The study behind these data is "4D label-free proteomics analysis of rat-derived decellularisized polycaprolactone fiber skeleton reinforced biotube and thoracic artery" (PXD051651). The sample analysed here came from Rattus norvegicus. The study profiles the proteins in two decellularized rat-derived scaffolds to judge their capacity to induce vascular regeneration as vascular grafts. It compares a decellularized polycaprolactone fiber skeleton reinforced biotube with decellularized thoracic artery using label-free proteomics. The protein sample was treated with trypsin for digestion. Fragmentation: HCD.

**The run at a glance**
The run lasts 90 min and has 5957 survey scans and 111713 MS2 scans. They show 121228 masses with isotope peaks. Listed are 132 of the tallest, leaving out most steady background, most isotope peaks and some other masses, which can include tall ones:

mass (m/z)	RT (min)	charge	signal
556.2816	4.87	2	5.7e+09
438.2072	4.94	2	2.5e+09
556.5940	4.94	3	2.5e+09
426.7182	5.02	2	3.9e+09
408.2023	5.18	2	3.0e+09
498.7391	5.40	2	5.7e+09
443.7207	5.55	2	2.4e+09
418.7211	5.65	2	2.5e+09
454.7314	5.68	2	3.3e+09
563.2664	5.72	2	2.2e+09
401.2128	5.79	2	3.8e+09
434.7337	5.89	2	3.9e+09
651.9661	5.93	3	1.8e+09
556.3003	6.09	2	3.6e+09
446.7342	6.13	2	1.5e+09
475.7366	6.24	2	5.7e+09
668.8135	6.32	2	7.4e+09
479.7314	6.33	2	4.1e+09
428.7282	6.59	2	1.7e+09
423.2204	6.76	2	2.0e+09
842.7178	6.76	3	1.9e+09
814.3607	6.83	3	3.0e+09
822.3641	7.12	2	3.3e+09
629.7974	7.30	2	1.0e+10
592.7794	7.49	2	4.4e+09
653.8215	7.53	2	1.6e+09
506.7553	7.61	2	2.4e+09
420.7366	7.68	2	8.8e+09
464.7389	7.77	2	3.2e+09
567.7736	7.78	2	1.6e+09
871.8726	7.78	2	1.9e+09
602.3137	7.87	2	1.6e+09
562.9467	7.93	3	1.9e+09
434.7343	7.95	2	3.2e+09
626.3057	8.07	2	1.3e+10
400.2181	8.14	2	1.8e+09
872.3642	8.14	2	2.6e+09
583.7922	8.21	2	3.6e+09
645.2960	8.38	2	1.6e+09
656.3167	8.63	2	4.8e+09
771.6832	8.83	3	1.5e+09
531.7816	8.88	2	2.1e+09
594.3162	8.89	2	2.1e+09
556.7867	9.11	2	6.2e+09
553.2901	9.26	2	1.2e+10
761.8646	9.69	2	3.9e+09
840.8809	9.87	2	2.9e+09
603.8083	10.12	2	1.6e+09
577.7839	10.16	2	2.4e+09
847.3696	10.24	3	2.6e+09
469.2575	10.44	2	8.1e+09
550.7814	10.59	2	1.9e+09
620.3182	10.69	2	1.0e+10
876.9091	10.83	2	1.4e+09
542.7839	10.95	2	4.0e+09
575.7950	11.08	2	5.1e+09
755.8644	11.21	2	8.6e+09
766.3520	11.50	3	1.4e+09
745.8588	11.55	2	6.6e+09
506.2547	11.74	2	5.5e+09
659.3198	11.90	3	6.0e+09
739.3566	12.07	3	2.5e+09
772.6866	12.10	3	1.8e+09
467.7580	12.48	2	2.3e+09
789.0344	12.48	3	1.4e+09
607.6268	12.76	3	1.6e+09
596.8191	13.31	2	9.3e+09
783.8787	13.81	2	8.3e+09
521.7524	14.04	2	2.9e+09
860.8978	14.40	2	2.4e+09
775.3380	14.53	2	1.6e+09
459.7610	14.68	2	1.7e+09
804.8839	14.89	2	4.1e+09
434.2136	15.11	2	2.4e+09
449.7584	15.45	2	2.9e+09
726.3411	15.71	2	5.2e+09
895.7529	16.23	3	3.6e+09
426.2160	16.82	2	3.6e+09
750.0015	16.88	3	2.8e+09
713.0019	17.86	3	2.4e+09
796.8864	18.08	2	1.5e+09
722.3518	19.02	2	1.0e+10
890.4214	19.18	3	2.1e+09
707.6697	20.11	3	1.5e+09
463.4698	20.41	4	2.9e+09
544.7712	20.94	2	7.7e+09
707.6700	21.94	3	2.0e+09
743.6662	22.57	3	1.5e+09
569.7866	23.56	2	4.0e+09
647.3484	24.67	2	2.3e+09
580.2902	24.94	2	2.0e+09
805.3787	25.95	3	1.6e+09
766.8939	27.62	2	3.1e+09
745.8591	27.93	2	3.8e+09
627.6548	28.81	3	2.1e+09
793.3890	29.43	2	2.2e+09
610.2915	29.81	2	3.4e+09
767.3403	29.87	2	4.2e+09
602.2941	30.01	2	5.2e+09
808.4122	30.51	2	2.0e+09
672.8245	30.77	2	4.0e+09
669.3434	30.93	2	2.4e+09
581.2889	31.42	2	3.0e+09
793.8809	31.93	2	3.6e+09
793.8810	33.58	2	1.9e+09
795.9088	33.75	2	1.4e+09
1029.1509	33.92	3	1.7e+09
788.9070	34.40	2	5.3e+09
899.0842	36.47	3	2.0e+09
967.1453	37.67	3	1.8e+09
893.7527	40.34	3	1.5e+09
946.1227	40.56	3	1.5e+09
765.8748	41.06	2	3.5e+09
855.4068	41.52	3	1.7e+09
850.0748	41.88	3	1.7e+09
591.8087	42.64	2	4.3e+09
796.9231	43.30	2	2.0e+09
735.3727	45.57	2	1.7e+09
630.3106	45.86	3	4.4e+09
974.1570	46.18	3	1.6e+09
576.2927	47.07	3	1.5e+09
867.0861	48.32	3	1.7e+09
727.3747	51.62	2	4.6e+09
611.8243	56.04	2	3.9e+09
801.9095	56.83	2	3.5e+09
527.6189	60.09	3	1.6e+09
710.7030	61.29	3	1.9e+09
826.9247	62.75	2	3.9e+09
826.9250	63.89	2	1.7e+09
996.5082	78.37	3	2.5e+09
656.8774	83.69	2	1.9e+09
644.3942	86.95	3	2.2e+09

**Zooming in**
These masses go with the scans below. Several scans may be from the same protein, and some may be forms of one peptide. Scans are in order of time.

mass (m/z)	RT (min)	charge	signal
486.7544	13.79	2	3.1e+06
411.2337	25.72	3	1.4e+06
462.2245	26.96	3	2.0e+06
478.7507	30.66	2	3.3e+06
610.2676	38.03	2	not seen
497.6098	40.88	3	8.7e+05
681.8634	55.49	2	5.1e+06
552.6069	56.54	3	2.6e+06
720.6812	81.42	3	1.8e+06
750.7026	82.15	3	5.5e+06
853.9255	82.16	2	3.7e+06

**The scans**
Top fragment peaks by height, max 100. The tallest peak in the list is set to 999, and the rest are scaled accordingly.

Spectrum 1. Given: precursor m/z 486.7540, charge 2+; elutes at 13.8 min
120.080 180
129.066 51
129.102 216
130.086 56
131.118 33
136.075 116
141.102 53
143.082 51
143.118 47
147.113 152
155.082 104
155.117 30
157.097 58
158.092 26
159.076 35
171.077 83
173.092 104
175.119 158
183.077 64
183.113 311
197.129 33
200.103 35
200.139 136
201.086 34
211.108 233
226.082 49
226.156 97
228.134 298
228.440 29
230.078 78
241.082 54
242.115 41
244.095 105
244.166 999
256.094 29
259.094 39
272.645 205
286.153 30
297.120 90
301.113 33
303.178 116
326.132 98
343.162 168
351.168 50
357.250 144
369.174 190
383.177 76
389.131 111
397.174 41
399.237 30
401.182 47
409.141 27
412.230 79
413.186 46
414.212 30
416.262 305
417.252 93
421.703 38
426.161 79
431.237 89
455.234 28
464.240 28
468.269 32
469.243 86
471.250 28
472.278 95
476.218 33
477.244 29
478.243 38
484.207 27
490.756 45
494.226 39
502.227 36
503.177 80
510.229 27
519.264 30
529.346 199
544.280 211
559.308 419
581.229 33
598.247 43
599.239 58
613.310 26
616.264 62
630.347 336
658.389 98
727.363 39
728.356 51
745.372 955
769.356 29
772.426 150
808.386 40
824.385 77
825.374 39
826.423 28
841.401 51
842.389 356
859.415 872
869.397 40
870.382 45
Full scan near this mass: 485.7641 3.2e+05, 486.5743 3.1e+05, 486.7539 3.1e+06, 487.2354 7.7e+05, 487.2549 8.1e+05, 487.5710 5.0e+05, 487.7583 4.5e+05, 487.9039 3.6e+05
Candidate: LNDASDLPK (0.99)
Fragment annotation:
- 129.102: y1-H2O
- 130.086: y1-NH3
- 147.113: y1
- 159.076: internal-AS
- 200.139: a2
- 211.108: b2-NH3
- 226.156: y2-H2O
- 228.134: b2
- 230.078: internal-ND
- 244.166: y2
- 301.113: internal-NDA
- 326.132: b3-NH3
- 343.162: b3
- 357.250: y3
- 389.131: internal-DASD
- 397.174: b4-NH3
- 421.703: y8-NH3^2
- 472.278: y4
- 478.243: prec-NH3^2
- 484.207: b5-NH3
- 559.308: y5
- 598.247: b6-H2O
- 630.347: y6
- 727.363: y7-H2O
- 745.372: y7
- 808.386: b8-H2O
- 841.401: y8-H2O
- 842.389: y8-NH3
- 859.415: y8

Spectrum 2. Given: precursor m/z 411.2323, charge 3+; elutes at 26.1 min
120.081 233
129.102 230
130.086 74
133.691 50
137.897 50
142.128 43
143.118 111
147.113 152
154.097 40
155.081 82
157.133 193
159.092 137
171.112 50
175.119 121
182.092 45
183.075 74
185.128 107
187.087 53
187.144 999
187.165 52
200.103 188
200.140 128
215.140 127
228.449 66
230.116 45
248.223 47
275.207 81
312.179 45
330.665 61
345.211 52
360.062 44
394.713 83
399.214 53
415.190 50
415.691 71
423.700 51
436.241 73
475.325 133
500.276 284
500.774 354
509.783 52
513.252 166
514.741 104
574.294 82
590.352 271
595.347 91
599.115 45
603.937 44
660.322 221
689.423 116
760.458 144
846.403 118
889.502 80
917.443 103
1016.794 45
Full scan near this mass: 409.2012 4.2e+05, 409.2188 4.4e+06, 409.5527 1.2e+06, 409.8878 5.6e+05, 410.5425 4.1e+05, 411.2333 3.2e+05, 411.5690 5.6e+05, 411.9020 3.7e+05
Candidate: TLQEAVDSLKK (0.90)
Fragment annotation:
- 129.102: y1-H2O
- 130.086: y1-NH3
- 143.118: internal-AV-CO
- 147.113: y1
- 171.112: internal-AV
- 187.144: a2
- 215.140: b2
- 275.207: y2
- 345.211: y6^2
- 436.241: y8-H2O^2
- 475.325: y4
- 500.276: y9-H2O^2
- 500.774: y9-NH3^2
- 590.352: y5
- 689.423: y6
- 760.458: y7
- 889.502: y8

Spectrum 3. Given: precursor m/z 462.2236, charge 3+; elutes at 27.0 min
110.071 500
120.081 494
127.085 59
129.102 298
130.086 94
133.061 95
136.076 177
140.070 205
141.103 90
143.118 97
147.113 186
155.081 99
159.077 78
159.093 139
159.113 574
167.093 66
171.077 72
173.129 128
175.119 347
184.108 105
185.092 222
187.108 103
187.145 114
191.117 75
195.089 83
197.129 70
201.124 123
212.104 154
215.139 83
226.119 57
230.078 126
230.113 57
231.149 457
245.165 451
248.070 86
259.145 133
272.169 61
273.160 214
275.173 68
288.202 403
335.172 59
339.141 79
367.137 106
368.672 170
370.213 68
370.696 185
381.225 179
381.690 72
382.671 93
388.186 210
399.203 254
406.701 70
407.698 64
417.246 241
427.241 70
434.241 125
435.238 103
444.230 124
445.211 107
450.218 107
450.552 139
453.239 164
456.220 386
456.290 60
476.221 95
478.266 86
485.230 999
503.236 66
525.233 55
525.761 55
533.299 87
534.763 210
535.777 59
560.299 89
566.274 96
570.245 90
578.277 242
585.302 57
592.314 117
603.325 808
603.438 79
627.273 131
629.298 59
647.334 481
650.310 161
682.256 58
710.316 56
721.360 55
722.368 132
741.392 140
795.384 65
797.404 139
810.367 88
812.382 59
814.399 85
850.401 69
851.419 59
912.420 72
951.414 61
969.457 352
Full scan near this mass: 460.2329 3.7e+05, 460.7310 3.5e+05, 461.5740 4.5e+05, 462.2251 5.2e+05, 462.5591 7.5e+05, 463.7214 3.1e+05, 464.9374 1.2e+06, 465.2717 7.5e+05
Candidate: QTSVGDGHWELR (0.99)
Fragment annotation:
- 110.071: immonium H
- 159.093: immonium W
- 175.119: y1
- 212.104: b2-H2O
- 230.078: internal-GDG
- 230.113: b2
- 288.202: y2
- 367.137: internal-GDGH
- 370.696: y5^2
- 382.671: b8-H2O^2
- 399.203: y6^2
- 417.246: y3
- 456.220: prec-H2O^3
- 476.221: y8-H2O^2
- 485.230: y8^2
- 525.761: y9-H2O^2
- 534.763: y9^2
- 566.274: internal-HWEL
- 570.245: b6-H2O
- 578.277: y10^2
- 603.325: y4
- 627.273: b7-H2O
- 722.368: y5-H2O
- 797.404: y6
- 969.457: y8

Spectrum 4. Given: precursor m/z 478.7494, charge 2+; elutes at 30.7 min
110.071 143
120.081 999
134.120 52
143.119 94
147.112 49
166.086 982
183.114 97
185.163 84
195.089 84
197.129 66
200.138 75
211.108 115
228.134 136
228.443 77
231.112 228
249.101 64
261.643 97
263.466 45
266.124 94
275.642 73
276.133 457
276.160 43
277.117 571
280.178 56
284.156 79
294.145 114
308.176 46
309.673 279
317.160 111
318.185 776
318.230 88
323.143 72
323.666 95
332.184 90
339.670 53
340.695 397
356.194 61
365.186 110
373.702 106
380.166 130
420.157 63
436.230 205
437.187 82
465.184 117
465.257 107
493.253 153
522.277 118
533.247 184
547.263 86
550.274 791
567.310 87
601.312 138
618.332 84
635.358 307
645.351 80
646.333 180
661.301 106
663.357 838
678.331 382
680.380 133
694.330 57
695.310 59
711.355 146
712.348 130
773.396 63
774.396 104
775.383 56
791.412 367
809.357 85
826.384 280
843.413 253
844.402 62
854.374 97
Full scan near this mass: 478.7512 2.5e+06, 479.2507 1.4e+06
Candidate: LNQHGIQF (0.99)
Fragment annotation:
- 110.071: immonium H
- 120.081: immonium F
- 166.086: y1
- 195.089: internal-HG
- 200.138: a2
- 211.108: b2-NH3
- 228.134: b2
- 266.124: internal-QH
- 275.642: b5^2
- 276.133: y2-H2O
- 277.117: y2-NH3
- 294.145: y2
- 323.666: b6-NH3^2
- 332.184: b6^2
- 356.194: b3
- 365.186: y6^2
- 380.166: internal-NQH
- 436.230: internal-QHGI
- 437.187: internal-NQHG
- 465.257: a4
- 493.253: b4
- 522.277: a5
- 533.247: b5-NH3
- 550.274: b5
- 601.312: y5
- 645.351: b6-H2O
- 646.333: b6-NH3
- 663.357: b6
- 712.348: y6-NH3
- 774.396: b7-NH3
- 791.412: b7
- 826.384: y7-NH3
- 843.413: y7

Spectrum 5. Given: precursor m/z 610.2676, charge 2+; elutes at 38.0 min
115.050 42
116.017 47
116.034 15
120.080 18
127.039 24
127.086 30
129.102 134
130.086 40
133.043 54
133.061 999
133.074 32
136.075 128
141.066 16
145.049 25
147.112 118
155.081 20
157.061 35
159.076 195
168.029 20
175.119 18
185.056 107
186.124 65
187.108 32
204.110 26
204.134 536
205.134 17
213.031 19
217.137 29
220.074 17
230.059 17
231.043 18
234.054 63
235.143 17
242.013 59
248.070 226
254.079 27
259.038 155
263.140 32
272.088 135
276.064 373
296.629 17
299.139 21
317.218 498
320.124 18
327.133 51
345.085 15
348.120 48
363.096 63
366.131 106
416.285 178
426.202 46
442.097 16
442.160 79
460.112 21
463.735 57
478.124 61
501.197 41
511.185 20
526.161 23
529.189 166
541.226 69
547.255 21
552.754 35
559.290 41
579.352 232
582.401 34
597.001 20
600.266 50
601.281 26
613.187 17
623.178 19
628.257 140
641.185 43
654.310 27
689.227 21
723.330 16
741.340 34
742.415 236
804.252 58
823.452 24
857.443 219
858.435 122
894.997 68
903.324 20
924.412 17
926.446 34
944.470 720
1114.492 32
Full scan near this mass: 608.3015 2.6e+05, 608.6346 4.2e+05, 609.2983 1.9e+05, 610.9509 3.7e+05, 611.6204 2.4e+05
Candidate: DC[Carbamidomethyl]SDYYVLGK (0.99)
Fragment annotation:
- 129.102: y1-H2O
- 130.086: y1-NH3
- 133.043: immonium C(cam)
- 136.075: immonium Y
- 147.112: y1
- 186.124: y2-H2O
- 187.108: y2-NH3
- 204.134: y2
- 235.143: internal-YV-CO
- 248.070: a2
- 263.140: internal-YV
- 276.064: b2
- 299.139: internal-YY-CO
- 317.218: y3
- 327.133: internal-YY
- 345.085: b3-H2O
- 348.120: internal-SDY-H2O
- 363.096: b3
- 366.131: internal-SDY
- 416.285: y4
- 426.202: internal-YYV
- 442.160: internal-DYY
- 460.112: b4-H2O
- 463.735: y8-H2O^2
- 478.124: b4
- 526.161: internal-C[Carbamidomethyl]SDY
- 529.189: internal-SDYY
- 541.226: internal-DYYV
- 552.754: y9^2
- 579.352: y5
- 613.187: a5
- 623.178: b5-H2O
- 641.185: b5
- 742.415: y6
- 804.252: b6
- 857.443: y7
- 903.324: b7
- 944.470: y8

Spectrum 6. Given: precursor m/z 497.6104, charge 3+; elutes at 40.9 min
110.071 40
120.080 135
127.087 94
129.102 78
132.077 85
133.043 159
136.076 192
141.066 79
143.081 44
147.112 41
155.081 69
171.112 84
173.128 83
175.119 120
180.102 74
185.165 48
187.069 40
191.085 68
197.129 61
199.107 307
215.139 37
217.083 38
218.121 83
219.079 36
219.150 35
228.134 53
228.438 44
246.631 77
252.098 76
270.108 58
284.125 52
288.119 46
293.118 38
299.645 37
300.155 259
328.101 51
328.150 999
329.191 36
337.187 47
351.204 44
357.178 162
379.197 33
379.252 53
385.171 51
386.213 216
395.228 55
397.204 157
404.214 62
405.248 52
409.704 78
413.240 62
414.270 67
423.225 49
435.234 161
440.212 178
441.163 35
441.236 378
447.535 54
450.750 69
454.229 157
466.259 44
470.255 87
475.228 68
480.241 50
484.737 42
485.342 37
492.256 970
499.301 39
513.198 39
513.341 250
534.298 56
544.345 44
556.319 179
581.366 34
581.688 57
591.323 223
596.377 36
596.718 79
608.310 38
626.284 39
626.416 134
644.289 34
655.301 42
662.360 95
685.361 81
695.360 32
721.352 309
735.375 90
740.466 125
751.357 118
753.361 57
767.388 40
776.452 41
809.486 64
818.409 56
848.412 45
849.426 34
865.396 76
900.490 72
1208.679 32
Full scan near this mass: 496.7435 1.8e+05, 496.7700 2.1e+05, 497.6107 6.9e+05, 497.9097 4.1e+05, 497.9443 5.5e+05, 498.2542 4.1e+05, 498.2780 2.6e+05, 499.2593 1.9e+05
Candidate: KATLVLNC[Carbamidomethyl]VGPYR (0.99)
Fragment annotation:
- 133.043: immonium C(cam)
- 136.076: immonium Y
- 175.119: y1
- 218.121: y3^2
- 246.631: y4^2
- 414.270: b4
- 435.234: y3
- 450.750: b8^2
- 475.228: y4-NH3
- 485.342: a5
- 492.256: y4
- 513.341: b5
- 591.323: y5
- 626.416: b6
- 740.466: b7
- 751.357: y6
- 865.396: y7
- 900.490: b8

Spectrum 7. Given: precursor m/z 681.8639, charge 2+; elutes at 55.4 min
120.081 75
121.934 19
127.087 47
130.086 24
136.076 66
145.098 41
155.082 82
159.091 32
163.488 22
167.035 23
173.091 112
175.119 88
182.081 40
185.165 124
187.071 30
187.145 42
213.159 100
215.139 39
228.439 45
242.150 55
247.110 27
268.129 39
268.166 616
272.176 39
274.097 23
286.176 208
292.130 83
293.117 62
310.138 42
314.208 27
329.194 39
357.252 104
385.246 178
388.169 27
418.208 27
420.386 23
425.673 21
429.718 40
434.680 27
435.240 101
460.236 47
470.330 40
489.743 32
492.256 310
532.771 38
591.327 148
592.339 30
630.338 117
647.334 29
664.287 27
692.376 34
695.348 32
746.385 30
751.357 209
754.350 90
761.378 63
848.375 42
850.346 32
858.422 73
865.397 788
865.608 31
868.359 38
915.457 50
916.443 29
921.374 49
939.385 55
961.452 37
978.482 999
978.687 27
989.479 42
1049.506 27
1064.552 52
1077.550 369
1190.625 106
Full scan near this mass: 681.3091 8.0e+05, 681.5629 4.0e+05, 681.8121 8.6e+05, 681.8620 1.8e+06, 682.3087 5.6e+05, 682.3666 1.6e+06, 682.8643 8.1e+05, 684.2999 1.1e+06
Against scan 6, the neutral mass is about 128.10 Da lighter. The peaks in common include scan 6's y1, y3, y4, y5, y6 and y7. Shifted by that mass: that scan's b4 to 286.176 (b3 here), b5 to 385.246 (b4 here).
Candidate: ATLVLNC[Carbamidomethyl]VGPYR (0.99)
Fragment annotation:
- 136.076: immonium Y
- 145.098: a2
- 155.082: b2-H2O
- 173.091: b2
- 175.119: y1
- 185.165: internal-LV-CO
- 187.145: internal-TL-CO
- 213.159: internal-LV
- 215.139: internal-TL
- 268.166: b3-H2O
- 286.176: b3
- 314.208: internal-TLV
- 357.252: a4
- 385.246: b4
- 418.208: y3-NH3
- 435.240: y3
- 489.743: y8^2
- 492.256: y4
- 591.327: y5
- 751.357: y6
- 848.375: y7-NH3
- 865.397: y7
- 961.452: y8-NH3
- 978.482: y8
- 1077.550: y9
- 1190.625: y10

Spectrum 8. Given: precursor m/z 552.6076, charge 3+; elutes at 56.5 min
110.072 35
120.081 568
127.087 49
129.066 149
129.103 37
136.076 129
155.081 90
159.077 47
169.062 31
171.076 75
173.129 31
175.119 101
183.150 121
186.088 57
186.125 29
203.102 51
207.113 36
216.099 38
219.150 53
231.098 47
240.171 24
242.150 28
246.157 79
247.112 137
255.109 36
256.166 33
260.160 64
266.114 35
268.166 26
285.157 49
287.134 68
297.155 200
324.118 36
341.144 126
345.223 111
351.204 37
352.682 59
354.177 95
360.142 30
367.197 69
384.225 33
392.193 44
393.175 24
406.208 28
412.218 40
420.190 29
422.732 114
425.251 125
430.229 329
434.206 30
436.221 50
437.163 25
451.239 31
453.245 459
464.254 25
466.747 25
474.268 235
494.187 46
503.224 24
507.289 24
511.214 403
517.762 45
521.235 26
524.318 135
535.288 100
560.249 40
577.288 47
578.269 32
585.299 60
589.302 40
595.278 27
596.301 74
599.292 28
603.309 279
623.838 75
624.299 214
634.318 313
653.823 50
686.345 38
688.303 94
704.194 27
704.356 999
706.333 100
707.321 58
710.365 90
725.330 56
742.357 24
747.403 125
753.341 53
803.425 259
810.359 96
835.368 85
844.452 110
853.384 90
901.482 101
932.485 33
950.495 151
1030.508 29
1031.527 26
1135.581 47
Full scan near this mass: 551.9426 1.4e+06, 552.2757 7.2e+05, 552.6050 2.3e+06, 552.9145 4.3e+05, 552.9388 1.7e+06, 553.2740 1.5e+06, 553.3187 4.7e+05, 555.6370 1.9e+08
Candidate: GASGFTGQFVTEEVAR (0.99)
Fragment annotation:
- 120.081: immonium F
- 129.066: b2
- 175.119: y1
- 216.099: b3
- 246.157: y2
- 255.109: b4-H2O
- 287.134: internal-TGQ
- 345.223: y3
- 352.682: y6^2
- 360.142: internal-TEE
- 392.193: a5
- 393.175: internal-SGFT
- 420.190: b5
- 434.206: internal-FTGQ
- 466.747: y8-H2O^2
- 474.268: y4
- 503.224: b6-H2O
- 521.235: b6
- 560.249: b7-H2O
- 585.299: y5-H2O
- 603.309: y5
- 686.345: y6-H2O
- 688.303: b8-H2O
- 704.356: y6
- 803.425: y7
- 835.368: b9-H2O
- 853.384: b9
- 932.485: y8-H2O
- 950.495: y8
- 1135.581: y10

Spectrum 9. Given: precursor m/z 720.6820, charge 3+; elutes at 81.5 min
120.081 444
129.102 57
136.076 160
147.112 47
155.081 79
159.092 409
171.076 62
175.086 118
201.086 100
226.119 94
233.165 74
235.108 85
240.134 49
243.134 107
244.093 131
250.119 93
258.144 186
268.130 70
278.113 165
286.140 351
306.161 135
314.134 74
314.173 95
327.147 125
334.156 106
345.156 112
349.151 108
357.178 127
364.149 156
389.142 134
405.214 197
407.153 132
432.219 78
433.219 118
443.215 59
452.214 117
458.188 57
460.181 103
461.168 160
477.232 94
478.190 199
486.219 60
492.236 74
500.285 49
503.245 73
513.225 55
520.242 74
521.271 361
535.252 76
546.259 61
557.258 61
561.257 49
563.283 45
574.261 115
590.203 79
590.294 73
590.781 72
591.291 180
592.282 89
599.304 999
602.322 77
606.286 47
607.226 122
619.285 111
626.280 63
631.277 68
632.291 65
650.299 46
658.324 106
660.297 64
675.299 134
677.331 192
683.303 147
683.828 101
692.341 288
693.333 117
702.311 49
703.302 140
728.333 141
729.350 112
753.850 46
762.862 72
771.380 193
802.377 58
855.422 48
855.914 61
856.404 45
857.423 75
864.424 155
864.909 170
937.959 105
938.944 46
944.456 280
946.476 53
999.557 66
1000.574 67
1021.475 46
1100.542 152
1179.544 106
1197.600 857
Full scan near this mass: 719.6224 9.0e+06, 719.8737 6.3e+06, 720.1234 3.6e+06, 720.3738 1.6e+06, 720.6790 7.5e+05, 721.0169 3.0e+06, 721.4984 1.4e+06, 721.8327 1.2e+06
Candidate: N[Deamidated]GIFWGTWPGVSQAHPGGYK (0.95)
Fragment annotation:
- 120.081: immonium F
- 129.102: y1-H2O
- 136.076: immonium Y
- 147.112: y1
- 155.081: internal-PG
- 159.092: immonium W
- 258.144: a3
- 268.130: b3-H2O
- 278.113: internal-GGY
- 286.140: b3
- 306.161: internal-FW-CO
- 327.147: internal-WGT-H2O
- 334.156: internal-FW
- 345.156: internal-WGT
- 521.271: y5
- 590.294: y12-H2O^2
- 591.291: a5
- 599.304: y12^2
- 619.285: b5
- 658.324: y6
- 683.828: y13-NH3^2
- 692.341: y13^2
- 762.862: y15-NH3^2
- 771.380: y15^2
- 855.422: y16-H2O^2
- 855.914: y16-NH3^2
- 857.423: y8
- 864.424: y16^2
- 937.959: y17^2
- 944.456: y9
- 1100.542: y11
- 1197.600: y12

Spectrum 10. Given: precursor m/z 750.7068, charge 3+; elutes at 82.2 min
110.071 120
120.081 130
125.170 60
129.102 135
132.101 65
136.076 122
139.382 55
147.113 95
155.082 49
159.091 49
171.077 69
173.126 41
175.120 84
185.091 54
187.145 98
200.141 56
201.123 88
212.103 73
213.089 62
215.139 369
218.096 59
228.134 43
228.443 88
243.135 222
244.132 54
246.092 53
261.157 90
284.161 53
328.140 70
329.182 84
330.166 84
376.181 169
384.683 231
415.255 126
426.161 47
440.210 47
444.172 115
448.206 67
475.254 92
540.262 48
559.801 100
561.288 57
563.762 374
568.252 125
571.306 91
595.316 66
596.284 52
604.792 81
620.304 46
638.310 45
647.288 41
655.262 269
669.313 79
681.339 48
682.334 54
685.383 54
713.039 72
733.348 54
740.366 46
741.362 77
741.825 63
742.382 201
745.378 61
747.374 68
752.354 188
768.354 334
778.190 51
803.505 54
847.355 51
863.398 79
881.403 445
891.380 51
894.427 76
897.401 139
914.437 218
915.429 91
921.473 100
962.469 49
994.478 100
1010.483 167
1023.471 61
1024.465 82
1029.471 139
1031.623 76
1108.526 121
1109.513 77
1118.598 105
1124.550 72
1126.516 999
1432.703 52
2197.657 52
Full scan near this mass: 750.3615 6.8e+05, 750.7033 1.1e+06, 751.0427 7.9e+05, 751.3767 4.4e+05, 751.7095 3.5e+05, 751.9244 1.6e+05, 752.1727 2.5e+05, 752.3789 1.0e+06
Candidate: LESLQLVNMNNIENYVDNK (0.99)
Fragment annotation:
- 129.102: y1-H2O
- 136.076: immonium Y
- 147.113: y1
- 215.139: a2
- 243.135: b2
- 244.132: y2-NH3
- 261.157: y2
- 329.182: internal-SLQ
- 330.166: b3
- 376.181: y3
- 475.254: y4
- 571.306: b5
- 620.304: y5-H2O
- 638.310: y5
- 752.354: y6
- 863.398: y7-H2O
- 881.403: y7
- 994.478: y8
- 1108.526: y9

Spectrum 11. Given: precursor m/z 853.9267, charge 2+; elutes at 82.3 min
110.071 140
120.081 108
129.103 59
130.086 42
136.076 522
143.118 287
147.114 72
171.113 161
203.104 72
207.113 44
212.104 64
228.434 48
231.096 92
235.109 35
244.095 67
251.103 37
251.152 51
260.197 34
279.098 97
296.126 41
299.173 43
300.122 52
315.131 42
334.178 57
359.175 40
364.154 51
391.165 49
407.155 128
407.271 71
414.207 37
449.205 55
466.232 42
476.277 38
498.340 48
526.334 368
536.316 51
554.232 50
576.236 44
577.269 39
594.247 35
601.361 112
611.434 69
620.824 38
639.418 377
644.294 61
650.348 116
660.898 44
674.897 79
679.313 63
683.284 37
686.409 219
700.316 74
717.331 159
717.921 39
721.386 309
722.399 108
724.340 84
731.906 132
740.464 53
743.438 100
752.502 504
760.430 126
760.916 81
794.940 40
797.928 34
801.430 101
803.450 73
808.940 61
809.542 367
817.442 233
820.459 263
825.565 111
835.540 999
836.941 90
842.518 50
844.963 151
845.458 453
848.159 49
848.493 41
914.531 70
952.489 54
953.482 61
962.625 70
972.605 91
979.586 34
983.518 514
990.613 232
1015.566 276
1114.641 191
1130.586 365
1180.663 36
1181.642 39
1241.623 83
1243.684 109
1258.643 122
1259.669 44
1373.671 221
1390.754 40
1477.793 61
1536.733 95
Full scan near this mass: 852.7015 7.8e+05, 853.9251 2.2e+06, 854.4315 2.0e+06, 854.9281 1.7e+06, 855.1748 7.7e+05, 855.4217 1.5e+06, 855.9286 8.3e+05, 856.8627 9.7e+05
Candidate: AVYDQFYVANEFLK (0.99)
Fragment annotation:
- 120.081: immonium F
- 129.103: y1-H2O
- 130.086: y1-NH3
- 136.076: immonium Y
- 143.118: a2
- 147.114: y1
- 171.113: b2
- 260.197: y2
- 315.131: internal-ANE
- 334.178: b3
- 391.165: internal-DQF
- 407.155: internal-YDQ
- 407.271: y3
- 449.205: b4
- 536.316: y4
- 577.269: b5
- 620.824: y10-H2O^2
- 650.348: y5
- 721.386: y6
- 724.340: b6
- 820.459: y7
- 983.518: y8
- 1130.586: y9
- 1241.623: y10-NH3
- 1258.643: y10
- 1373.671: y11
- 1536.733: y12

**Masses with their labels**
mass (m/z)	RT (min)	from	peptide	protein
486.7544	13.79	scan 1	LNDASDLPK	Sccpdh
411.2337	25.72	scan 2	TLQEAVDSLKK	Fgl2
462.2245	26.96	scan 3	QTSVGDGHWELR	diacylglycerol O-acyltransferase (A6HSA4)
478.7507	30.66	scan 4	LNQHGIQF	Sccpdh
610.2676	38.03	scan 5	DC[Carbamidomethyl]SDYYVLGK	Fgl2
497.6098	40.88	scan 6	KATLVLNC[Carbamidomethyl]VGPYR	Sccpdh
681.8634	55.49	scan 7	ATLVLNC[Carbamidomethyl]VGPYR	Sccpdh
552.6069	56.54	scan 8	GASGFTGQFVTEEVAR	Sccpdh
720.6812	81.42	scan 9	N[Deamidated]GIFWGTWPGVSQAHPGGYK	Fgl2
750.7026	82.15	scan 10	LESLQLVNMNNIENYVDNK	Fgl2
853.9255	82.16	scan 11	AVYDQFYVANEFLK	Fgl2

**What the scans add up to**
- Scans 1, 4, 6, 7 and 8: 5 peptides of Saccharopine dehydrogenase-like oxidoreductase (Sccpdh, Q6AY30). These scans cover residues 14-29, 91-103, 386-394 and 414-421 of its 429 residues.
- Scans 2, 5, 9, 10 and 11: 5 peptides of Fibrinogen-like 2 (Fgl2, A6K5C1). These scans cover residues 82-92, 148-166, 202-211, 304-317 and 393-412 of its 429 residues.